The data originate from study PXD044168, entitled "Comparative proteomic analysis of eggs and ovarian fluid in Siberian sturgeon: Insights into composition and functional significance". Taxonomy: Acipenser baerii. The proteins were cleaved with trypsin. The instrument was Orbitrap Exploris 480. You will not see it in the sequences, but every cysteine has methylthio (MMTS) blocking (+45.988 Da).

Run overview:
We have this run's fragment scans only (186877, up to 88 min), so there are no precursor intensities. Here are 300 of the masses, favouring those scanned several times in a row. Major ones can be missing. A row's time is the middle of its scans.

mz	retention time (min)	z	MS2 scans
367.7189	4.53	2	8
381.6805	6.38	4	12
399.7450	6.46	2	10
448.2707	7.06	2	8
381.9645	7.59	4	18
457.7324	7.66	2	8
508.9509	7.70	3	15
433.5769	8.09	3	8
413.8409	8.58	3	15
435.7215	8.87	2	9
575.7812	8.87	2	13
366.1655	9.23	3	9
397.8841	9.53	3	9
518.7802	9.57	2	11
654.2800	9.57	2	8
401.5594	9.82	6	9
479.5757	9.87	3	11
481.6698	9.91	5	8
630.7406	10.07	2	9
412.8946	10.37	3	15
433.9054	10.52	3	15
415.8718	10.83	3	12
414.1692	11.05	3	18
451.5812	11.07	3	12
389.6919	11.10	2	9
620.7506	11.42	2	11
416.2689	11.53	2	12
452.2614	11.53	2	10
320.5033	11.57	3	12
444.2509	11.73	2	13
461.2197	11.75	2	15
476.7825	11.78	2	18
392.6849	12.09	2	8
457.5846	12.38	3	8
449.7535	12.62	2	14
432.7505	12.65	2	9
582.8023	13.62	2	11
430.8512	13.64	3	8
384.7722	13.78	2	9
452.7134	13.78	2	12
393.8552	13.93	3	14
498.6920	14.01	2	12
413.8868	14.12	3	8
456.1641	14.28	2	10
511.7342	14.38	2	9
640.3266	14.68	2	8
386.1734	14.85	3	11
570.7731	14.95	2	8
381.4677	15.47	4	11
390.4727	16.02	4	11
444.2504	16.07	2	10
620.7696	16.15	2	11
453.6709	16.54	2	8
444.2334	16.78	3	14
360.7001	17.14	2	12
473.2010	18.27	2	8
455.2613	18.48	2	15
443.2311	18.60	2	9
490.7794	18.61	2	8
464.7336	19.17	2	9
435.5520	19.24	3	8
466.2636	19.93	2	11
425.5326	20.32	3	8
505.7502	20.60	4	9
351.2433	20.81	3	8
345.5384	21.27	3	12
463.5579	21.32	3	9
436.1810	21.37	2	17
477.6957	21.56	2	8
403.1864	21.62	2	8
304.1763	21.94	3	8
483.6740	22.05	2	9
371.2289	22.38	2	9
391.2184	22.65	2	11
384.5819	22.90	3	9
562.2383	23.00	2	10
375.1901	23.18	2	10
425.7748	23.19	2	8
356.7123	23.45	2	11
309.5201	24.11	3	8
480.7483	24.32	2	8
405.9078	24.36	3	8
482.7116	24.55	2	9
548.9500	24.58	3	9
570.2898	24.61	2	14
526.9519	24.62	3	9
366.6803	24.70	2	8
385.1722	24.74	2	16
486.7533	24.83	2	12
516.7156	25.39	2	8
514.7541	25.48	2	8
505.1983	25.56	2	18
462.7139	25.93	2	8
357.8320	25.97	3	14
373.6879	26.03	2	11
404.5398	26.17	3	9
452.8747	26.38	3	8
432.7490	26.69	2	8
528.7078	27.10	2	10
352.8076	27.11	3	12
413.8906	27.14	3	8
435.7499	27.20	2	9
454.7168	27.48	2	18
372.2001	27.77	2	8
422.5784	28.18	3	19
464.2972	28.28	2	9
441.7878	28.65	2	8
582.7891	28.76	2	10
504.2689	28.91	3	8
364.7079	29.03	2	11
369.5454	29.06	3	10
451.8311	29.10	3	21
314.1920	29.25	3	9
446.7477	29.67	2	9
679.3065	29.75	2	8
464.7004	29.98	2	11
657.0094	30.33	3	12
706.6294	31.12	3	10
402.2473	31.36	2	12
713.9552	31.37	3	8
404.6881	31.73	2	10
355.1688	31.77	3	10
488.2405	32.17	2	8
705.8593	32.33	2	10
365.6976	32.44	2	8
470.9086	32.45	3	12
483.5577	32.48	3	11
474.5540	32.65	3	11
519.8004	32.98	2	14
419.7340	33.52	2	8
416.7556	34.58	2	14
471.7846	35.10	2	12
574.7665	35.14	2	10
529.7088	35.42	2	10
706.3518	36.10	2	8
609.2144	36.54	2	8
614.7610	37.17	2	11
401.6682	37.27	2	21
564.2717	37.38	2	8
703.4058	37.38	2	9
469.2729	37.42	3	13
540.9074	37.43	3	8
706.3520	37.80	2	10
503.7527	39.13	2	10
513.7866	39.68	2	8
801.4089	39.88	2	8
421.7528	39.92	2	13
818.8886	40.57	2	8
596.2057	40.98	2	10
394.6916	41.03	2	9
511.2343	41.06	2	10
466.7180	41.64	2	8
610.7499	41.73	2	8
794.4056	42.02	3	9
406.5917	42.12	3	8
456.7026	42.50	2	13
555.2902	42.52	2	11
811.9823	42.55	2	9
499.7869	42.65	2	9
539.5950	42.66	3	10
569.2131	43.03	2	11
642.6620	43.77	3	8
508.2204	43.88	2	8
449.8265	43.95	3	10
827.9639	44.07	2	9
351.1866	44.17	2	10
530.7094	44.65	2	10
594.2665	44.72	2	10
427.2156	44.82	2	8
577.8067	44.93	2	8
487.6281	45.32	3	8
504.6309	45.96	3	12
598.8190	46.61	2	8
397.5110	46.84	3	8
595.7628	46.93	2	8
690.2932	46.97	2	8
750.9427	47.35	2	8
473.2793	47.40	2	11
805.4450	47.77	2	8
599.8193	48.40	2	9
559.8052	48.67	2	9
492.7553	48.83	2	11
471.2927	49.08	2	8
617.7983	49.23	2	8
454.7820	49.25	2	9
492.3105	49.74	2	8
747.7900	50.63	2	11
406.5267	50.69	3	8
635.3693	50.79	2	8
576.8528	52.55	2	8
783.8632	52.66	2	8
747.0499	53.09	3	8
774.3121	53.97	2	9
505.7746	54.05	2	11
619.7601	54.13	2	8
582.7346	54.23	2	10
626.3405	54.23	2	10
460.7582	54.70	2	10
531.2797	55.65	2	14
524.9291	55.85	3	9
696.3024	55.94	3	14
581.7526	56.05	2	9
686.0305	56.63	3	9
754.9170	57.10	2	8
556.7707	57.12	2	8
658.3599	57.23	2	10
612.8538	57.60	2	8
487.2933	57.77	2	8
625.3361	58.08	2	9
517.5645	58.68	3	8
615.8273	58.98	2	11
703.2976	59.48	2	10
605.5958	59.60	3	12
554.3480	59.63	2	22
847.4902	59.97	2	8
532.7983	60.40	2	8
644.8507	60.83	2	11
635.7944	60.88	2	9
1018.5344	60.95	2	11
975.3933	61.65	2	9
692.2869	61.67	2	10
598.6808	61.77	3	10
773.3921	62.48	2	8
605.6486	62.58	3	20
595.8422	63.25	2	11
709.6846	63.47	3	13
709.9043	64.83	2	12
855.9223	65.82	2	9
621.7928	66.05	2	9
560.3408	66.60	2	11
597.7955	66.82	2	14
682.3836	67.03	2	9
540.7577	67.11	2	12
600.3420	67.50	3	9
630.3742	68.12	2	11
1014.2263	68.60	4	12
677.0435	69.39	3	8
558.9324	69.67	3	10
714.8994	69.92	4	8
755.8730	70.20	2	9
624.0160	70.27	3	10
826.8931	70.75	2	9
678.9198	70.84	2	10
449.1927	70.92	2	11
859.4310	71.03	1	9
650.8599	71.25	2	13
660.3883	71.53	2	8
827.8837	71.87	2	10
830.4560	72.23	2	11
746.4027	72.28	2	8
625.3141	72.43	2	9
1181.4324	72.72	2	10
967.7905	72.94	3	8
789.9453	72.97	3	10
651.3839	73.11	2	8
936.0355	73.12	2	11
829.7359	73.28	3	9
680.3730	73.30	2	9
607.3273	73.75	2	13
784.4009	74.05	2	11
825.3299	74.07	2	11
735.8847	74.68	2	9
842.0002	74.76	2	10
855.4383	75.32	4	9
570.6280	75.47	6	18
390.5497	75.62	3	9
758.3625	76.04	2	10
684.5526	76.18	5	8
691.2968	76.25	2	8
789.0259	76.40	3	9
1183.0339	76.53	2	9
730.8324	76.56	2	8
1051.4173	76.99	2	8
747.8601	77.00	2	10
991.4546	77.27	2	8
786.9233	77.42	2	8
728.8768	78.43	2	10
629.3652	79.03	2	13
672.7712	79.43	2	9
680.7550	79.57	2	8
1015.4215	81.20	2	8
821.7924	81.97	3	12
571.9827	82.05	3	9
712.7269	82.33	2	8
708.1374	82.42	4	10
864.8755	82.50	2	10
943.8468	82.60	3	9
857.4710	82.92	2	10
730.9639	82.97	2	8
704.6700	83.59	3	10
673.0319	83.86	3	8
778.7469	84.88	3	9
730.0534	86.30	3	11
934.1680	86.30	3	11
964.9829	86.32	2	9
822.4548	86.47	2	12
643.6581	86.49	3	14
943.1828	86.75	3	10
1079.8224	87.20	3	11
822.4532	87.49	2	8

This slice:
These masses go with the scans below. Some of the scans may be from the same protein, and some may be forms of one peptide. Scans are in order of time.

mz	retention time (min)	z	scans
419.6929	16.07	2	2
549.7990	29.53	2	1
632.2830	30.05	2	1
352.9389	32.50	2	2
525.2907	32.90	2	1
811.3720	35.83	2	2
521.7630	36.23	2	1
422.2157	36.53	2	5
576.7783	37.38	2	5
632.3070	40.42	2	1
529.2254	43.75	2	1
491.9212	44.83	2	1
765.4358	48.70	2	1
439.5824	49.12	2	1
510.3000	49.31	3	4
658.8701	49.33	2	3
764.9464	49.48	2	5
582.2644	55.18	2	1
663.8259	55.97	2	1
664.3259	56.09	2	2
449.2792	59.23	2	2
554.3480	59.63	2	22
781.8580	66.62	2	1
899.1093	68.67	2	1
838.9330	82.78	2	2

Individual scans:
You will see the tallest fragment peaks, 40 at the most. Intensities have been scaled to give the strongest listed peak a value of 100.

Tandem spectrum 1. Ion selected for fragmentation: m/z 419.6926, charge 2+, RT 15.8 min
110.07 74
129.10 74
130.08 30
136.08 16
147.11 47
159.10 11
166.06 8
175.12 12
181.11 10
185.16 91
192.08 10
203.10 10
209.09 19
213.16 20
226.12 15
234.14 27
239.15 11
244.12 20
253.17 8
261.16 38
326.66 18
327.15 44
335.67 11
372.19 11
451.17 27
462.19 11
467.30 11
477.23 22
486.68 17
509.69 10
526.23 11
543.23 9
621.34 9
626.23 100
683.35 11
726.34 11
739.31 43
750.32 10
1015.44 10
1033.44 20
Fragment ions:
mz,ion
147.11,y(1) +K
261.16,y(2) +N
477.23,y(4) +SE
626.23,y(5) +C
739.31,y(6) +L
213.16,b(2) +VL
129.10,y(1)-H2O
372.19,y(3)-H2O
185.16,a(2)
Shortlist:
1) VLCSENK 0.99
Source protein: Zona pellucida sperm-binding protein 3 (AOXY_G1256, A0AAD8LVY5, Acipenser oxyrinchus)

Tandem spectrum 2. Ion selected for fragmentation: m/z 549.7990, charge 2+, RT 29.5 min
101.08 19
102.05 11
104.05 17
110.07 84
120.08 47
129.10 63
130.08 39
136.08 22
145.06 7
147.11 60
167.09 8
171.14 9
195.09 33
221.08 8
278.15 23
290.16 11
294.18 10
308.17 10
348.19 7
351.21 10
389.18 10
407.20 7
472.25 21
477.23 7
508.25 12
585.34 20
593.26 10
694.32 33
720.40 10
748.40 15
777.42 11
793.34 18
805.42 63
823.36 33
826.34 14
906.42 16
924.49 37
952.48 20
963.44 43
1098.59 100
Fragment ions:
mz,ion
147.11,y(1) +K
294.18,y(2) +F
351.21,y(3) +G
472.25,b(4)
585.34,b(5) +L
748.40,b(6) +Y
805.42,b(7) +G
952.48,b(8) +F
130.08,y(1)-NH3
777.42,a(7)
924.49,a(8)
1098.59,precursor
120.08,imm. F
136.08,imm. Y
Shortlist:
1) VRTDLYGFK 0.99
Source protein: Zona pellucida sperm-binding protein 3 (AOXY_G1256, A0AAD8LVY5, Acipenser oxyrinchus)

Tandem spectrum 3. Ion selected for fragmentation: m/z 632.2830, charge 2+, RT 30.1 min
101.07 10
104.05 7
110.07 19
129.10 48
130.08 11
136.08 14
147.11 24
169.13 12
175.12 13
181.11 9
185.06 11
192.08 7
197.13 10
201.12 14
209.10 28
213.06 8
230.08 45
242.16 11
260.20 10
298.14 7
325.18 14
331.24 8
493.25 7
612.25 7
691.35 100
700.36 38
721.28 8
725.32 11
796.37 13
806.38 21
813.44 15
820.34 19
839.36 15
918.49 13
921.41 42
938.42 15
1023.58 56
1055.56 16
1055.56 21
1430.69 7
Fragment ions:
mz,ion
175.12,y(1) +R
493.25,y(4) +GNF
691.35,y(6) +PT
806.38,y(7) +D
921.41,y(8) +D
230.08,b(2) +DN
Shortlist:
1) DNIDDPTGNFR 0.99
Source protein: Vesicular integral-membrane protein VIP36 (EOD39_19973, A0A444UWS0, Acipenser ruthenus)

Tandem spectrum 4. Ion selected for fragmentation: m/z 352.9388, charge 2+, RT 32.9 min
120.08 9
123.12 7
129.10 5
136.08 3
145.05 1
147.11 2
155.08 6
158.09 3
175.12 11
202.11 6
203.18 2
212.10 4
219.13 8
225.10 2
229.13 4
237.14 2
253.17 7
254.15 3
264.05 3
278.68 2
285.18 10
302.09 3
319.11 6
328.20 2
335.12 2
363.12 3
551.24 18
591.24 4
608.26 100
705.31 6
Fragment ions: none
Shortlist: no reliable match

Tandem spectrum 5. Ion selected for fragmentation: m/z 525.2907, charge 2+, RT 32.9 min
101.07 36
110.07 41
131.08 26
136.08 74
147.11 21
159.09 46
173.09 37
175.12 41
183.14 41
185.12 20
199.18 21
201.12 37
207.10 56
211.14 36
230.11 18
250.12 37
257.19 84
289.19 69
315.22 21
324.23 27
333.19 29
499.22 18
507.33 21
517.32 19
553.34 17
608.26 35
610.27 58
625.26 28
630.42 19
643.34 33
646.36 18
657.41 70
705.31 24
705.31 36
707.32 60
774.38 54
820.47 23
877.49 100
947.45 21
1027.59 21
Fragment ions:
mz,ion
175.12,y(1) +R
657.41,y(6)
820.47,y(7) +Y
877.49,y(8) +G
173.09,b(2) +TA
230.11,b(3) +G
136.08,imm. Y
Shortlist:
1) TAGYGVNVLR 0.90
Source protein: Complement component C9 (EOD39_8751, A0A444U2P1, Acipenser ruthenus)

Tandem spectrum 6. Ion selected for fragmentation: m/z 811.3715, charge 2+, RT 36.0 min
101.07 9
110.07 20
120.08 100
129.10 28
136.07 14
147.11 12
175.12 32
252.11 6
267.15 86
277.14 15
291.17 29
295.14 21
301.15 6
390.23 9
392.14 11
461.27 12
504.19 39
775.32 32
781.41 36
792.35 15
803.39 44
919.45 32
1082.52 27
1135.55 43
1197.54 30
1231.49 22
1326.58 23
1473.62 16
Fragment ions:
mz,ion
147.11,y(1) +K
291.17,y(3) +SG
390.23,y(4) +V
461.27,y(5) +A
919.45,y(9)
1082.52,y(10) +Y
1197.54,y(11) +D
1326.58,y(12) +E
295.14,b(2) +FF
1231.49,b(10)
129.10,y(1)-H2O
267.15,a(2)
392.14,FED internal
110.07,imm. H
120.08,imm. F
136.07,imm. Y
Shortlist:
1) FFEDYGTHYAVSGK with an M+1 precursor 0.99
Source protein: Complement component C9 (EOD39_8751, A0A444U2P1, Acipenser ruthenus)

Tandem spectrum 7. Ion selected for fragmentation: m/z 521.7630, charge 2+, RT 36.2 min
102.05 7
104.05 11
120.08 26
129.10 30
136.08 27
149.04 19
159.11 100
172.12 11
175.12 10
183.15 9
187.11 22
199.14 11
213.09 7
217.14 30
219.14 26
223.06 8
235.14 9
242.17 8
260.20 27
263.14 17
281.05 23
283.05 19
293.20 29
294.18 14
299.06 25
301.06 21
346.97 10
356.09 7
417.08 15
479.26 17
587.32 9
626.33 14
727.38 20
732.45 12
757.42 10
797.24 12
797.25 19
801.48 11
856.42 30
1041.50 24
Fragment ions:
mz,ion
294.18,y(2) +FK
479.26,y(4) +GQ
626.33,y(5) +F
727.38,y(6) +T
856.42,y(7) +E
187.11,b(2) +SV
129.10,y(1)-H2O
159.11,a(2)
120.08,imm. F
Shortlist:
1) SVETFGQFK 0.90
Source protein: Complement component C9 (EOD39_8751, A0A444U2P1, Acipenser ruthenus)

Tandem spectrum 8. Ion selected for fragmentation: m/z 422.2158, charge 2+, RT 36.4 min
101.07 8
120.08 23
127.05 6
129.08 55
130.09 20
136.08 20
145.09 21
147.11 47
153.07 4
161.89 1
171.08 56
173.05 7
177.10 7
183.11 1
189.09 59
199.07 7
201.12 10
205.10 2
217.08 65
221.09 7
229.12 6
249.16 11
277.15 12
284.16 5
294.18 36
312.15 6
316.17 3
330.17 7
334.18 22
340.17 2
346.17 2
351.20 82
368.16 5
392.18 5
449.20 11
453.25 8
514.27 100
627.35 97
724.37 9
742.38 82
Compared with scan 2, this peptide measures about 255.17 Da lighter. The peaks in common include that scan's y(1), y(2) and y(3). Shifted by that mass: scan 2's b(4) to 217.08 (b(2) here), b(5) to 330.17 (b(3) here).
Fragment ions:
mz,ion
147.11,y(1) +K
294.18,y(2) +F
351.20,y(3) +G
514.27,y(4) +Y
627.35,y(5) +L
742.38,y(6) +D
217.08,b(2) +TD
330.17,b(3) +L
130.09,y(1)-NH3
277.15,y(2)-NH3
334.18,y(3)-NH3
724.37,y(6)-H2O
199.07,b(2)-H2O
312.15,b(3)-H2O
189.09,a(2)
177.10,GF-CO internal
201.12,DL-CO internal
205.10,GF internal
221.09,YG internal
229.12,DL internal
368.16,YGF internal
392.18,DLY internal
449.20,DLYG internal
120.08,imm. F
136.08,imm. Y
Shortlist:
1) TDLYGFK 0.99
Source protein: Zona pellucida sperm-binding protein 3 (AOXY_G1256, A0AAD8LVY5, Acipenser oxyrinchus)

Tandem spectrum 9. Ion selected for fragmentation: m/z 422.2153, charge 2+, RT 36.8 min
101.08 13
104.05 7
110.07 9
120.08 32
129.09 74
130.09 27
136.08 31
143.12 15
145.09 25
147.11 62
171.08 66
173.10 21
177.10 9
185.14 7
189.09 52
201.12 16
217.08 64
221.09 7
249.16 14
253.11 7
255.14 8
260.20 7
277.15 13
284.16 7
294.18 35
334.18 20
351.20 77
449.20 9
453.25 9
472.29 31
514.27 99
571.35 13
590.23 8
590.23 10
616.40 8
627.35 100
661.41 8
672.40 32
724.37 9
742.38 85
Same precursor as scan 8 and at about the same time. Shared peaks include that scan's b(2), y(1), y(2), y(3), y(4), y(5) and y(6).
Fragment ions:
mz,ion
147.11,y(1) +K
294.18,y(2) +F
351.20,y(3) +G
514.27,y(4) +Y
627.35,y(5) +L
742.38,y(6) +D
217.08,b(2) +TD
130.09,y(1)-NH3
277.15,y(2)-NH3
334.18,y(3)-NH3
724.37,y(6)-H2O
189.09,a(2)
221.09,YG internal
449.20,DLYG internal
120.08,imm. F
136.08,imm. Y
Shortlist:
1) TDLYGFK 0.99
Source protein: Zona pellucida sperm-binding protein 3 (AOXY_G1256, A0AAD8LVY5, Acipenser oxyrinchus)

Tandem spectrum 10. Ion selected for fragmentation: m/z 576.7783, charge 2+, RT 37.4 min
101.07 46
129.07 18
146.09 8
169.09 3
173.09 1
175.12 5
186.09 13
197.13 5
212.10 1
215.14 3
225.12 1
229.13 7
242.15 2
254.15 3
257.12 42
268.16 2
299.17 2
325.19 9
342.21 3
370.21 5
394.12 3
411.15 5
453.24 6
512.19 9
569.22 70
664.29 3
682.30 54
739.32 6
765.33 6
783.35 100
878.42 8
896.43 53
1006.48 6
Fragment ions:
mz,ion
175.12,y(1) +R
411.15,y(3) +SC
512.19,y(4) +T
569.22,y(5) +G
682.30,y(6) +L
783.35,y(7) +T
896.43,y(8) +L
129.07,b(2) +AG
257.12,b(3) +Q
370.21,b(4) +L
394.12,y(3)-NH3
664.29,y(6)-H2O
765.33,y(7)-H2O
878.42,y(8)-H2O
1006.48,y(9)-H2O
453.24,b(5)-H2O
101.07,a(2)
229.13,a(3)
342.21,a(4)
186.09,GQ internal
197.13,LT-H2O internal
215.14,LT internal
242.15,QL internal
299.17,GQL internal
Shortlist:
1) AGQLTLGTSCR 0.99
Source protein: Zona pellucida sperm-binding protein 3 (AOXY_G1256, A0AAD8LVY5, Acipenser oxyrinchus)

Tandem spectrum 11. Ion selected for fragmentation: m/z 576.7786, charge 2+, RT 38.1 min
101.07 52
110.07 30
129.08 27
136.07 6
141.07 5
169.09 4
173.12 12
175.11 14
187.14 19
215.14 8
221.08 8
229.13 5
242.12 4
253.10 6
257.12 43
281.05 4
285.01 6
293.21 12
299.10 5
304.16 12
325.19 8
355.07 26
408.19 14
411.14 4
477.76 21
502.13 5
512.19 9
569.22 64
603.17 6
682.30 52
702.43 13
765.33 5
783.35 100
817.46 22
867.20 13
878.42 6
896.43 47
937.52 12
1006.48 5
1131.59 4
The same precursor as scan 10. Shared peaks include scan 10's b(3), y(4), y(5), y(6), y(7) and y(8).
Fragment ions:
mz,ion
512.19,y(4)
569.22,y(5) +G
682.30,y(6) +L
783.35,y(7) +T
896.43,y(8) +L
257.12,b(3) +AGQ
878.42,y(8)-H2O
1006.48,y(9)-H2O
101.07,a(2)
229.13,a(3)
187.14,LT-CO internal
215.14,LT internal
Shortlist:
1) AGQLTLGTSCR 0.99
Source protein: Zona pellucida sperm-binding protein 3 (AOXY_G1256, A0AAD8LVY5, Acipenser oxyrinchus)

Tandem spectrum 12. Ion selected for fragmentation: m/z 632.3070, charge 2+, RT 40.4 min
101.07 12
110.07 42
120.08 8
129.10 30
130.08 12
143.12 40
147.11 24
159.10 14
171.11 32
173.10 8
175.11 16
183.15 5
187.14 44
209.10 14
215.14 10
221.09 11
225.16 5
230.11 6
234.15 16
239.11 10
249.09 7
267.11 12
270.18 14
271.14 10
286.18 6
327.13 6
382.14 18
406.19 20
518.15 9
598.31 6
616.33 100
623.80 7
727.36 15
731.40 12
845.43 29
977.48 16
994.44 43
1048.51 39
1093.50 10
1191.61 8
Fragment ions:
mz,ion
147.11,y(1) +K
234.15,y(2) +S
406.19,y(4) +GD
616.33,y(6) +PI
845.43,y(8) +TQ
994.44,y(9) +C
1093.50,y(10) +V
171.11,b(2) +GL
270.18,b(3) +V
598.31,y(6)-H2O
727.36,y(7)-NH3
143.12,a(2)
623.80,precursor-NH3²⁺
230.11,TQ internal
101.07,imm. Q
Shortlist:
1) GLVCTQPIGDSK 0.99
Source protein: Complement component C9 (EOD39_8751, A0A444U2P1, Acipenser ruthenus)

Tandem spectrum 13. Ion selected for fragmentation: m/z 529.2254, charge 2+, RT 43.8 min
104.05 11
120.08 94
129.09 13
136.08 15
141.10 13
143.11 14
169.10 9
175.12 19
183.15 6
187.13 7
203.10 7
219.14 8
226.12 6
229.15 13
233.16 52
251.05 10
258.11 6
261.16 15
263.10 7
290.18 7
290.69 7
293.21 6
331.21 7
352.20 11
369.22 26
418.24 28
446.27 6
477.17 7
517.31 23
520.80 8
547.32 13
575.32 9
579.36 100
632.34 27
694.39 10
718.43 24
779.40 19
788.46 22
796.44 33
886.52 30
Fragment ions:
mz,ion
175.12,y(1) +R
331.21,y(3) +GV
418.24,y(4) +S
517.31,y(5) +V
632.34,y(6) +D
779.40,y(7) +F
251.05,a(2)
120.08,imm. F
Shortlist:
1) ECFDVSGVR 0.99
Source protein: Vesicular integral-membrane protein VIP36 (EOD39_19973, A0A444UWS0, Acipenser ruthenus)

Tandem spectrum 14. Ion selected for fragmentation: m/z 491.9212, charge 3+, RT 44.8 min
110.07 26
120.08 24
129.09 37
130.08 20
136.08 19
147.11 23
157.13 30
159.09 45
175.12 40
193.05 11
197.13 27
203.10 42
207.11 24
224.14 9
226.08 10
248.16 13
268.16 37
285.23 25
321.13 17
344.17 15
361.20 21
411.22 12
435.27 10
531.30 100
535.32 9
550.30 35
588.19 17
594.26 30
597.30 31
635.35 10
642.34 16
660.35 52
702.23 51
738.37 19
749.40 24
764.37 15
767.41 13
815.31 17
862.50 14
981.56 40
Fragment ions:
mz,ion
147.11,y(1) +K
248.16,y(2) +T
411.22,y(3) +Y
597.30,y(4) +W
767.41,y(6) +GI
594.26,b(6)
764.37,b(8) +IG
749.40,y(6)-H2O
110.07,imm. H
136.08,imm. Y
159.09,imm. W
Shortlist:
1) NLHGDGIGIWYTK 0.99
Source protein: Vesicular integral-membrane protein VIP36 (EOD39_19973, A0A444UWS0, Acipenser ruthenus)

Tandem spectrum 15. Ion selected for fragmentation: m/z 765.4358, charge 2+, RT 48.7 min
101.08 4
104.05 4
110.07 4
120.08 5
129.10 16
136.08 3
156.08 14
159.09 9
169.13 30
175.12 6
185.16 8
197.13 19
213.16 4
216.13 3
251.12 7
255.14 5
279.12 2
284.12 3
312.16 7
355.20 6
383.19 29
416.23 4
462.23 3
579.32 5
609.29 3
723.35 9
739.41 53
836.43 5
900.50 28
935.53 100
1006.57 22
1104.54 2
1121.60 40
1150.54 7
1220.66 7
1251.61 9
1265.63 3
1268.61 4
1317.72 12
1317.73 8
Fragment ions:
mz,ion
175.12,y(1) +R
739.41,y(6)
935.53,y(8) +PV
1006.57,y(9) +A
1121.60,y(10) +N(deam)
1220.66,y(11) +V
1317.72,y(12) +P
213.16,b(2) +VI
185.16,a(2)
169.13,PV-CO internal
197.13,PV internal
284.12,N(deam)AP internal
312.16,PVN(deam) internal
383.19,PVN(deam)A internal
579.32,PVN(deam)APV internal
Shortlist:
1) VIPVN(deam)APVPPELQR 0.99
Source protein: Zona pellucida sperm-binding protein 3 (AOXY_G1256, A0AAD8LVY5, Acipenser oxyrinchus)

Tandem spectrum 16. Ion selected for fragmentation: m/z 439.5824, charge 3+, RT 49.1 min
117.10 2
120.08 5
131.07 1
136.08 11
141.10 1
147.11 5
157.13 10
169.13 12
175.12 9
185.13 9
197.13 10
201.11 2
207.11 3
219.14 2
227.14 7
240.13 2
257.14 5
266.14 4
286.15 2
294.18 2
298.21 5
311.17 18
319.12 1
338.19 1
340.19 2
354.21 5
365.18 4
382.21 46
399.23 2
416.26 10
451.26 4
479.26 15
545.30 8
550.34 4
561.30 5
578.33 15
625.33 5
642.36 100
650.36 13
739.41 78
Fragment ions:
mz,ion
175.12,y(1) +R
416.26,y(3) +LQ
545.30,y(4) +E
642.36,y(5) +P
739.41,y(6) +P
197.13,b(2) +PV
311.17,b(3) +N
382.21,b(4) +A
479.26,b(5) +P
578.33,b(6) +V
286.15,y(2)-NH3
399.23,y(3)-NH3
625.33,y(5)-NH3
365.18,b(4)-NH3
561.30,b(6)-NH3
354.21,a(4)
451.26,a(5)
550.34,a(6)
294.18,PVP internal
340.19,PEL internal
Shortlist:
1) PVNAPVPPELQR 0.99
Source protein: Zona pellucida sperm-binding protein 3 (AOXY_G1256, A0AAD8LVY5, Acipenser oxyrinchus)

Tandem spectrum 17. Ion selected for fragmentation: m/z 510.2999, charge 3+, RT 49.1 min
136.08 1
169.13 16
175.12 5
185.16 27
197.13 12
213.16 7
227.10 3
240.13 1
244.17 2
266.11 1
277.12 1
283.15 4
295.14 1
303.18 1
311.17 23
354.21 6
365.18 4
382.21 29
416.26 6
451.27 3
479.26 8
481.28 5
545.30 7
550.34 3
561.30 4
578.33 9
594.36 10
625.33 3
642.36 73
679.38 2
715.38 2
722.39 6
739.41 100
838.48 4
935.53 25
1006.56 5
Against scan 15, the neutral mass is about 0.98 Da lighter. The peaks in common include that scan's b(2), y(1), y(6), y(8) and y(9).
Fragment ions:
mz,ion
175.12,y(1) +R
303.18,y(2) +Q
416.26,y(3) +L
545.30,y(4) +E
642.36,y(5) +P
739.41,y(6) +P
838.48,y(7) +V
935.53,y(8) +P
1006.56,y(9) +A
213.16,b(2) +VI
594.36,b(6)
625.33,y(5)-NH3
722.39,y(6)-NH3
185.16,a(2)
169.13,PV-CO internal
197.13,PV internal
227.10,PE internal
311.17,PVN internal
382.21,PVNA internal
479.26,PVNAP internal
578.33,PVNAPV internal
Shortlist:
1) VIPVNAPVPPELQR 0.99
Source protein: Zona pellucida sperm-binding protein 3 (AOXY_G1256, A0AAD8LVY5, Acipenser oxyrinchus)

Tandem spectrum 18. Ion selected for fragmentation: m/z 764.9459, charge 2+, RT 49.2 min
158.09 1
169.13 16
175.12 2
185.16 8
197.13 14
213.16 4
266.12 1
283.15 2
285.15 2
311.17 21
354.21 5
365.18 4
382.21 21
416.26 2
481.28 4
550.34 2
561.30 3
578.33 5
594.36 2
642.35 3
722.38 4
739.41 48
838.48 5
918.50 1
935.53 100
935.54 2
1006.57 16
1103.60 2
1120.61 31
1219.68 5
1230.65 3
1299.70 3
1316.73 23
The same neutral mass as scan 17, in a different charge state and at about the same time. The peaks in common include that scan's b(6), y(1), y(3), y(5), y(6), y(7), y(8) and y(9).
Fragment ions:
mz,ion
175.12,y(1) +R
416.26,y(3) +LQ
642.35,y(5) +PE
739.41,y(6) +P
838.48,y(7) +V
935.53,y(8) +P
1006.57,y(9) +A
1120.61,y(10) +N
1219.68,y(11) +V
1316.73,y(12) +P
213.16,b(2) +VI
594.36,b(6)
158.09,y(1)-NH3
722.38,y(6)-NH3
918.50,y(8)-NH3
1299.70,y(12)-NH3
185.16,a(2)
169.13,PV-CO internal
197.13,PV internal
285.15,VNA internal
311.17,PVN internal
382.21,PVNA internal
578.33,PVNAPV internal
Shortlist:
1) VIPVNAPVPPELQR 0.99
Source protein: Zona pellucida sperm-binding protein 3 (AOXY_G1256, A0AAD8LVY5, Acipenser oxyrinchus)

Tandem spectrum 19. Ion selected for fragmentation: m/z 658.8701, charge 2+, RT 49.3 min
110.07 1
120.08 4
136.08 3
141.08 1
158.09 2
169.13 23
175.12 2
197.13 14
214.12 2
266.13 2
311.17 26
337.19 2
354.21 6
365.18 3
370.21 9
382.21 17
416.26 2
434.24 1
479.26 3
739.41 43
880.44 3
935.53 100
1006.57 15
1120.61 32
The same neutral mass as scan 16, in a different charge state and at about the same time. Shared peaks include that scan's b(2), b(3), b(4), b(5), y(1), y(3) and y(6).
Fragment ions:
mz,ion
175.12,y(1) +R
416.26,y(3) +LQ
739.41,y(6) +PPE
370.21,y(6)²⁺
935.53,y(8) +PV
1006.57,y(9) +A
1120.61,y(10) +N
197.13,b(2) +PV
311.17,b(3) +N
382.21,b(4) +A
479.26,b(5) +P
158.09,y(1)-NH3
365.18,b(4)-NH3
169.13,a(2)
354.21,a(4)
Shortlist:
1) PVNAPVPPELQR 0.99
Source protein: Zona pellucida sperm-binding protein 3 (AOXY_G1256, A0AAD8LVY5, Acipenser oxyrinchus)

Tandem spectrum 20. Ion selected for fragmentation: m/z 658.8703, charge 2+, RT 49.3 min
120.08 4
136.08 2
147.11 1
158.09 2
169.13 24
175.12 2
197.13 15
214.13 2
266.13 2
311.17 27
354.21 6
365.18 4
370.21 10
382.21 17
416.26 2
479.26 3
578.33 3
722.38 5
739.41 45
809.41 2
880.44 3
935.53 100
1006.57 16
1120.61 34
The same precursor as scan 19 and at about the same time. Recurring here: that scan's b(5), y(1), y(3), y(6), y(6)²⁺, y(8), y(9) and y(10).
Fragment ions:
mz,ion
175.12,y(1) +R
416.26,y(3) +LQ
739.41,y(6) +PPE
370.21,y(6)²⁺
935.53,y(8) +PV
1006.57,y(9) +A
1120.61,y(10) +N
197.13,b(2) +PV
311.17,b(3) +N
382.21,b(4) +A
479.26,b(5) +P
578.33,b(6) +V
158.09,y(1)-NH3
722.38,y(6)-NH3
365.18,b(4)-NH3
169.13,a(2)
354.21,a(4)
Shortlist:
1) PVNAPVPPELQR 0.99
Source protein: Zona pellucida sperm-binding protein 3 (AOXY_G1256, A0AAD8LVY5, Acipenser oxyrinchus)

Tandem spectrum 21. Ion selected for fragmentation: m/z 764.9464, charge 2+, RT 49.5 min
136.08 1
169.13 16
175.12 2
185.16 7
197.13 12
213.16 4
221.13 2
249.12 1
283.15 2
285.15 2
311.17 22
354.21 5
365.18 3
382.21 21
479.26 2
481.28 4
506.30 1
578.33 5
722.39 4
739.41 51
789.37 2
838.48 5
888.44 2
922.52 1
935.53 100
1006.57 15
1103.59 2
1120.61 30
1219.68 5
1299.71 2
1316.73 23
The same neutral mass as scan 17, at another charge and at about the same time. Shared peaks include scan 17's b(2), y(1), y(6), y(7), y(8) and y(9).
Fragment ions:
mz,ion
175.12,y(1) +R
739.41,y(6)
838.48,y(7) +V
935.53,y(8) +P
1006.57,y(9) +A
1120.61,y(10) +N
1219.68,y(11) +V
1316.73,y(12) +P
213.16,b(2) +VI
722.39,y(6)-NH3
1103.59,y(10)-NH3
1299.71,y(12)-NH3
506.30,b(5)-NH3
185.16,a(2)
169.13,PV-CO internal
197.13,PV internal
285.15,VNA internal
311.17,PVN internal
382.21,PVNA internal
479.26,PVNAP internal
578.33,PVNAPV internal
Shortlist:
1) VIPVNAPVPPELQR 0.99
Source protein: Zona pellucida sperm-binding protein 3 (AOXY_G1256, A0AAD8LVY5, Acipenser oxyrinchus)

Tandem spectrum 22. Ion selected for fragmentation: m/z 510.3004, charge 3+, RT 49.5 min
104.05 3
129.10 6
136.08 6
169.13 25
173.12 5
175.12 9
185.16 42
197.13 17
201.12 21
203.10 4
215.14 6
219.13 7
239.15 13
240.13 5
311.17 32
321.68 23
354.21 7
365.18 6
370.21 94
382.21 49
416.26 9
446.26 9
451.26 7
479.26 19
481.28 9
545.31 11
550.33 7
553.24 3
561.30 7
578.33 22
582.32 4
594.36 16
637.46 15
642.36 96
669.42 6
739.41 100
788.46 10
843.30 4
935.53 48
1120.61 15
Same neutral mass as scan 21, in a different charge state and at about the same time. Recurring here: scan 21's y(1), y(6), y(8) and y(10).
Fragment ions:
mz,ion
175.12,y(1) +R
416.26,y(3) +LQ
545.31,y(4) +E
642.36,y(5) +P
321.68,y(5)²⁺
739.41,y(6) +P
370.21,y(6)²⁺
935.53,y(8) +PV
1120.61,y(10) +NA
594.36,b(6)
185.16,a(2)
169.13,PV-CO internal
197.13,PV internal
311.17,PVN internal
382.21,PVNA internal
479.26,PVNAP internal
578.33,PVNAPV internal
Shortlist:
1) VIPVNAPVPPELQR 0.98
Source protein: Zona pellucida sperm-binding protein 3 (AOXY_G1256, A0AAD8LVY5, Acipenser oxyrinchus)

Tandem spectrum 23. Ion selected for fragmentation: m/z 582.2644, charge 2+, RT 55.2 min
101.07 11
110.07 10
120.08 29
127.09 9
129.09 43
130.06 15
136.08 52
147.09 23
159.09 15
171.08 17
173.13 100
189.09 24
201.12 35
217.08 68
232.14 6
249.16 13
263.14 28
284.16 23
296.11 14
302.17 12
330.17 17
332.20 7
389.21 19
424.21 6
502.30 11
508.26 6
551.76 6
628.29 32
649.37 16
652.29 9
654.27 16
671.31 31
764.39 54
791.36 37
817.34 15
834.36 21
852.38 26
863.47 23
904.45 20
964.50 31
Relative to scan 8, the neutral mass is about 320.10 Da heavier. Shared peaks include scan 8's b(2) and b(3). Moved by the same mass: that scan's y(3) to 671.31 (y(5) here), y(4) to 834.36 (y(6) here).
Fragment ions:
mz,ion
296.11,y(2) +CK
671.31,y(5) +GFK(carb)
834.36,y(6) +Y
217.08,b(2) +TD
330.17,b(3) +L
654.27,y(5)-NH3
817.34,y(6)-NH3
189.09,a(2)
302.17,a(3)
120.08,imm. F
136.08,imm. Y
Shortlist:
1) TDLYGFK(carb)CK 0.75
2) another sequence or form 0.25
Source protein: Zona pellucida sperm-binding protein 3 (AOXY_G1256, A0AAD8LVY5, Acipenser oxyrinchus), if the peptide is right

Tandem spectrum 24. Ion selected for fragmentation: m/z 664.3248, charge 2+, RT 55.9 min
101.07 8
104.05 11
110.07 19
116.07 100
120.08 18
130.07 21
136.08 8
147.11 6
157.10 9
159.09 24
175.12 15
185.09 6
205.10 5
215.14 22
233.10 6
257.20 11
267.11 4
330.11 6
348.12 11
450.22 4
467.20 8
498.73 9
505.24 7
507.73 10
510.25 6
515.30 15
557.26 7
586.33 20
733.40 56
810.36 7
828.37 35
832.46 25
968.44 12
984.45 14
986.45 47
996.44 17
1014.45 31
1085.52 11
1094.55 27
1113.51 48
Fragment ions:
mz,ion
175.12,y(1) +R
515.30,y(5)
586.33,y(6) +A
733.40,y(7) +F
832.46,y(8) +V
1094.55,y(10) +DF
233.10,b(2) +MT
348.12,b(3) +D
330.11,b(3)-H2O
205.10,a(2)
104.05,imm. M
120.08,imm. F
Shortlist:
1) MTDFVFAGPSVR with an M+1 precursor 0.90
Source protein: 28S ribosomal protein S35, mitochondrial (EOD39_8785, A0A662YY07, Acipenser ruthenus)

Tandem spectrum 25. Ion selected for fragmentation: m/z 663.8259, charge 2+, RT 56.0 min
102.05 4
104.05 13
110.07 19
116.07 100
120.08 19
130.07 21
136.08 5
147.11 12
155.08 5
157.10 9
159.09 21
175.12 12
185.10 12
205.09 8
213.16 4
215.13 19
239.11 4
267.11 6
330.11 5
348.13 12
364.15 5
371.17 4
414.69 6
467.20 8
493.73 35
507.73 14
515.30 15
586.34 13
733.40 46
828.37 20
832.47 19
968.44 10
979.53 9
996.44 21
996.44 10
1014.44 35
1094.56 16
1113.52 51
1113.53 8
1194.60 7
Fragment ions:
mz,ion
175.12,y(1) +R
515.30,y(5)
586.34,y(6) +A
733.40,y(7) +F
832.47,y(8) +V
979.53,y(9) +F
1094.56,y(10) +D
348.13,b(3) +MTD
330.11,b(3)-H2O
364.15,TDF internal
104.05,imm. M
120.08,imm. F
Shortlist:
1) MTDFVFAGPSVR 0.99
Source protein: 28S ribosomal protein S35, mitochondrial (EOD39_8785, A0A662YY07, Acipenser ruthenus)

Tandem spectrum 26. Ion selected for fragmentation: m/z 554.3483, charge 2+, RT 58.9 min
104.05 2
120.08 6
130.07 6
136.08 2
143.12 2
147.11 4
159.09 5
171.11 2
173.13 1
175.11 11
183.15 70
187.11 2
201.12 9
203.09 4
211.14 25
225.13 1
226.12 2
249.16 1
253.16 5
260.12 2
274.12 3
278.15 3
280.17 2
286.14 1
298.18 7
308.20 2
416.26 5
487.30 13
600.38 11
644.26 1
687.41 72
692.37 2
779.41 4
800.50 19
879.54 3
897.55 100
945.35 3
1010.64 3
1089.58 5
Fragment ions:
mz,ion
416.26,y(4)
487.30,y(5) +A
600.38,y(6) +L
687.41,y(7) +S
800.50,y(8) +I
897.55,y(9) +P
1010.64,y(10) +L
211.14,b(2) +PL
308.20,b(3) +P
879.54,y(9)-H2O
183.15,a(2)
143.12,AV-CO internal
171.11,AV internal
280.17,PIS-H2O internal
298.18,PIS internal
Shortlist:
1) PLPISLAAAVR 0.99
Source protein: Zona pellucida sperm-binding protein 3 (AOXY_G1256, A0AAD8LVY5, Acipenser oxyrinchus)

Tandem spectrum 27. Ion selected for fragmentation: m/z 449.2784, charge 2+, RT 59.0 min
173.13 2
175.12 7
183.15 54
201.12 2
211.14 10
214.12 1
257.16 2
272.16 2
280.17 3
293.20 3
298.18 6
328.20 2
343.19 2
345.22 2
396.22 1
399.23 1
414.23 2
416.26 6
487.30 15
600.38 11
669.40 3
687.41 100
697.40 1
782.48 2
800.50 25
Relative to scan 26, this peptide measures about 210.14 Da lighter. Recurring here: scan 26's b(2), y(4), y(5), y(6), y(7) and y(8).
Fragment ions:
mz,ion
175.12,y(1) +R
416.26,y(4) +AAV
487.30,y(5) +A
600.38,y(6) +L
687.41,y(7) +S
800.50,y(8) +I
211.14,b(2) +PI
298.18,b(3) +S
257.16,y(2)-NH3
328.20,y(3)-NH3
399.23,y(4)-NH3
669.40,y(7)-H2O
782.48,y(8)-H2O
280.17,b(3)-H2O
183.15,a(2)
173.13,IS-CO internal
201.12,IS internal
272.16,SLA internal
Shortlist:
1) PISLAAAVR 0.99
Source protein: Zona pellucida sperm-binding protein 3 (AOXY_G1256, A0AAD8LVY5, Acipenser oxyrinchus)

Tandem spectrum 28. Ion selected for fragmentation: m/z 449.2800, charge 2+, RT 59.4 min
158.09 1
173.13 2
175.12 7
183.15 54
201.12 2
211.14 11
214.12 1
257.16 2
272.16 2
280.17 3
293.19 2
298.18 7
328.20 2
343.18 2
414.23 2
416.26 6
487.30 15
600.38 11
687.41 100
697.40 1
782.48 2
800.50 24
The same precursor as scan 27 and at about the same time. Shared peaks include that scan's b(2), b(3), y(1), y(4), y(5), y(6), y(7) and y(8).
Fragment ions:
mz,ion
175.12,y(1) +R
416.26,y(4) +AAV
487.30,y(5) +A
600.38,y(6) +L
687.41,y(7) +S
800.50,y(8) +I
211.14,b(2) +PI
298.18,b(3) +S
158.09,y(1)-NH3
257.16,y(2)-NH3
328.20,y(3)-NH3
782.48,y(8)-H2O
280.17,b(3)-H2O
183.15,a(2)
173.13,IS-CO internal
201.12,IS internal
214.12,AAA internal
272.16,SLA internal
Shortlist:
1) PISLAAAVR 0.99
Source protein: Zona pellucida sperm-binding protein 3 (AOXY_G1256, A0AAD8LVY5, Acipenser oxyrinchus)

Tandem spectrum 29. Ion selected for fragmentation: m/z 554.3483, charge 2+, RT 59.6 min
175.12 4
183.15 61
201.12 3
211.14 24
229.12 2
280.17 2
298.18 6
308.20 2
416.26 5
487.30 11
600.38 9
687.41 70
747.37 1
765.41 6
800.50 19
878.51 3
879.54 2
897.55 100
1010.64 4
Same precursor as scan 26. Recurring here: that scan's b(3), y(4), y(5), y(6), y(7), y(8), y(9) and y(10).
Fragment ions:
mz,ion
175.12,y(1) +R
416.26,y(4) +AAV
487.30,y(5) +A
600.38,y(6) +L
687.41,y(7) +S
800.50,y(8) +I
897.55,y(9) +P
1010.64,y(10) +L
211.14,b(2) +PL
308.20,b(3) +P
879.54,y(9)-H2O
183.15,a(2)
201.12,IS internal
280.17,PIS-H2O internal
298.18,PIS internal
Shortlist:
1) PLPISLAAAVR 0.99
Source protein: Zona pellucida sperm-binding protein 3 (AOXY_G1256, A0AAD8LVY5, Acipenser oxyrinchus)

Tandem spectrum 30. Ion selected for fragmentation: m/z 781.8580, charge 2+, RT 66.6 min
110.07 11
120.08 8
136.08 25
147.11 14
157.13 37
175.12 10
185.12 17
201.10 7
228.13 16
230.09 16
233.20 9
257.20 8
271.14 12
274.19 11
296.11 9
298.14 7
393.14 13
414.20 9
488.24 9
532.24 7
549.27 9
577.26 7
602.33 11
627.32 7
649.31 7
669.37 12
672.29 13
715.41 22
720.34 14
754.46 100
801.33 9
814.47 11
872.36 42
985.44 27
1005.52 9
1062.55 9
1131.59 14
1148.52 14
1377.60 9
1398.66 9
Fragment ions:
mz,ion
296.11,y(2) +CK
672.29,y(5) +YNV
801.33,y(6) +E
872.36,y(7) +A
985.44,y(8) +I
1148.52,y(9) +Y
1377.60,y(11) +ND
414.20,b(4)
577.26,b(5) +Y
549.27,a(5)
393.14,NDY internal
136.08,imm. Y
Shortlist:
1) ALNDYIAEYNVCK with an M+1 precursor 0.99
Source protein: Complement component C9 (EOD39_8751, A0A444U2P1, Acipenser ruthenus)

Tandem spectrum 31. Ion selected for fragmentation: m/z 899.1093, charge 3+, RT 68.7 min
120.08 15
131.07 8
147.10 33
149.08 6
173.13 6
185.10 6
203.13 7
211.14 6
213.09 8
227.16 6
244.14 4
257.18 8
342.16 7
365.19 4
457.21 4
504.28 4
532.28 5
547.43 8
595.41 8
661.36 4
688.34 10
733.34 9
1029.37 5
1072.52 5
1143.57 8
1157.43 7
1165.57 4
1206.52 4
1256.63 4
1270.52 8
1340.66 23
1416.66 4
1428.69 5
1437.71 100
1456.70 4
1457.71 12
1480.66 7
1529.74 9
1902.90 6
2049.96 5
Fragment ions:
mz,ion
365.19,y(3) +SMK
1072.52,y(9)
1256.63,y(11) +LA
1428.69,y(13) +GD
1529.74,y(14) +T
1902.90,y(19)
2049.96,y(20) +F
211.14,b(2) +LP
532.28,b(5) +TGY
1165.57,b(12)
504.28,a(5)
120.08,imm. F
Shortlist:
1) LPTGYLFGSSAATGDLADNHDILSMK with an M+1 precursor 0.90
Source protein: Vesicular integral-membrane protein VIP36 (EOD39_19973, A0A444UWS0, Acipenser ruthenus)

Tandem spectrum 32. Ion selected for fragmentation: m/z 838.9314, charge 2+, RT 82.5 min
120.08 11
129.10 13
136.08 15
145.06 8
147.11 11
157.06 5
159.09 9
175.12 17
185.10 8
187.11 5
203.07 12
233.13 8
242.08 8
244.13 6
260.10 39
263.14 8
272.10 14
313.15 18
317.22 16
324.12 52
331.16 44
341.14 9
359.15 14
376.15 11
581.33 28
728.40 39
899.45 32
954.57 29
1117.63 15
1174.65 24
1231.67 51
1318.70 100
Fragment ions:
mz,ion
147.11,y(1) +K
317.22,y(3) +GL
581.33,y(5) +TY
728.40,y(6) +F
954.57,y(8) +LL
1117.63,y(9) +Y
1174.65,y(10) +G
1231.67,y(11) +G
1318.70,y(12) +S
203.07,b(2) +SN(deam)
359.15,b(4) +GV
129.10,y(1)-H2O
242.08,b(3)-H2O
341.14,b(4)-H2O
331.16,a(4)
145.06,SG internal
187.11,VS internal
244.13,GVS internal
120.08,imm. F
136.08,imm. Y
Shortlist:
1) SN(deam)GVSGGYLLFTYGLK 0.90
Source protein: Zona pellucida sperm-binding protein 3 (AOXY_G1256, A0AAD8LVY5, Acipenser oxyrinchus)

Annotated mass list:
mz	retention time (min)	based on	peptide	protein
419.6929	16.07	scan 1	VLCSENK	Zona pellucida sperm-binding protein 3 (A0AAD8LVY5)
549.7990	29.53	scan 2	VRTDLYGFK	Zona pellucida sperm-binding protein 3 (A0AAD8LVY5)
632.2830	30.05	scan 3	DNIDDPTGNFR	Vesicular integral-membrane protein VIP36 (A0A444UWS0)
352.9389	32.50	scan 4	unassigned	-
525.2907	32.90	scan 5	TAGYGVNVLR	Complement component C9 (A0A444U2P1)
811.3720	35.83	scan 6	FFEDYGTHYAVSGK with an M+1 precursor	Complement component C9 (A0A444U2P1)
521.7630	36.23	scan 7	SVETFGQFK	Complement component C9 (A0A444U2P1)
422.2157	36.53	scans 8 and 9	TDLYGFK	Zona pellucida sperm-binding protein 3 (A0AAD8LVY5)
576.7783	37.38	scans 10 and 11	AGQLTLGTSCR	Zona pellucida sperm-binding protein 3 (A0AAD8LVY5)
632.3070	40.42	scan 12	GLVCTQPIGDSK	Complement component C9 (A0A444U2P1)
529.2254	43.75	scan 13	ECFDVSGVR	Vesicular integral-membrane protein VIP36 (A0A444UWS0)
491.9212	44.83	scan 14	NLHGDGIGIWYTK	Vesicular integral-membrane protein VIP36 (A0A444UWS0)
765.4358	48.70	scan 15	VIPVN(deam)APVPPELQR	Zona pellucida sperm-binding protein 3 (A0AAD8LVY5)
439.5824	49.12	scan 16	PVNAPVPPELQR	Zona pellucida sperm-binding protein 3 (A0AAD8LVY5)
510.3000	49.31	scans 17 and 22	VIPVNAPVPPELQR	Zona pellucida sperm-binding protein 3 (A0AAD8LVY5)
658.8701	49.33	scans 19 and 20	PVNAPVPPELQR	Zona pellucida sperm-binding protein 3 (A0AAD8LVY5)
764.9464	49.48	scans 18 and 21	VIPVNAPVPPELQR	Zona pellucida sperm-binding protein 3 (A0AAD8LVY5)
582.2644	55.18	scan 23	TDLYGFK(carb)CK (uncertain)	Zona pellucida sperm-binding protein 3 (A0AAD8LVY5), if the peptide is right
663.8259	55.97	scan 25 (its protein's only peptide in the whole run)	MTDFVFAGPSVR	28S ribosomal protein S35, mitochondrial (A0A662YY07) (rests on one peptide)
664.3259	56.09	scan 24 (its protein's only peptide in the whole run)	MTDFVFAGPSVR with an M+1 precursor	28S ribosomal protein S35, mitochondrial (A0A662YY07) (rests on one peptide)
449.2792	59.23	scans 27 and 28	PISLAAAVR	Zona pellucida sperm-binding protein 3 (A0AAD8LVY5)
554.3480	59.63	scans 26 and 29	PLPISLAAAVR	Zona pellucida sperm-binding protein 3 (A0AAD8LVY5)
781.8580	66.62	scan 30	ALNDYIAEYNVCK with an M+1 precursor	Complement component C9 (A0A444U2P1)
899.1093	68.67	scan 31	LPTGYLFGSSAATGDLADNHDILSMK with an M+1 precursor	Vesicular integral-membrane protein VIP36 (A0A444UWS0)
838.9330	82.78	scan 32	SN(deam)GVSGGYLLFTYGLK	Zona pellucida sperm-binding protein 3 (A0AAD8LVY5)

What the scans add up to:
- Scans 1, 2, 8, 9, 10, 11, 15, 16, 17, 18, 19, 20, 21, 22, 26, 27, 28, 29 and 32: 9 peptides of Zona pellucida sperm-binding protein 3 (AOXY_G1256, A0AAD8LVY5, Acipenser oxyrinchus). These scans cover residues 243-256, 268-285, 290-298 and 301-327 of its 1456 residues. Scan 23 may belong here too.
- Scans 3, 13, 14 and 31: 4 peptides of Vesicular integral-membrane protein VIP36 (EOD39_19973, A0A444UWS0, Acipenser ruthenus). These scans cover residues 128-140, 268-302 and 334-344 of its 386 residues.
- Scans 5, 6, 7, 12 and 30: 5 peptides of Complement component C9 (EOD39_8751, A0A444U2P1, Acipenser ruthenus). These scans cover residues 122-142, 212-221, 386-399 and 546-558 of its 648 residues.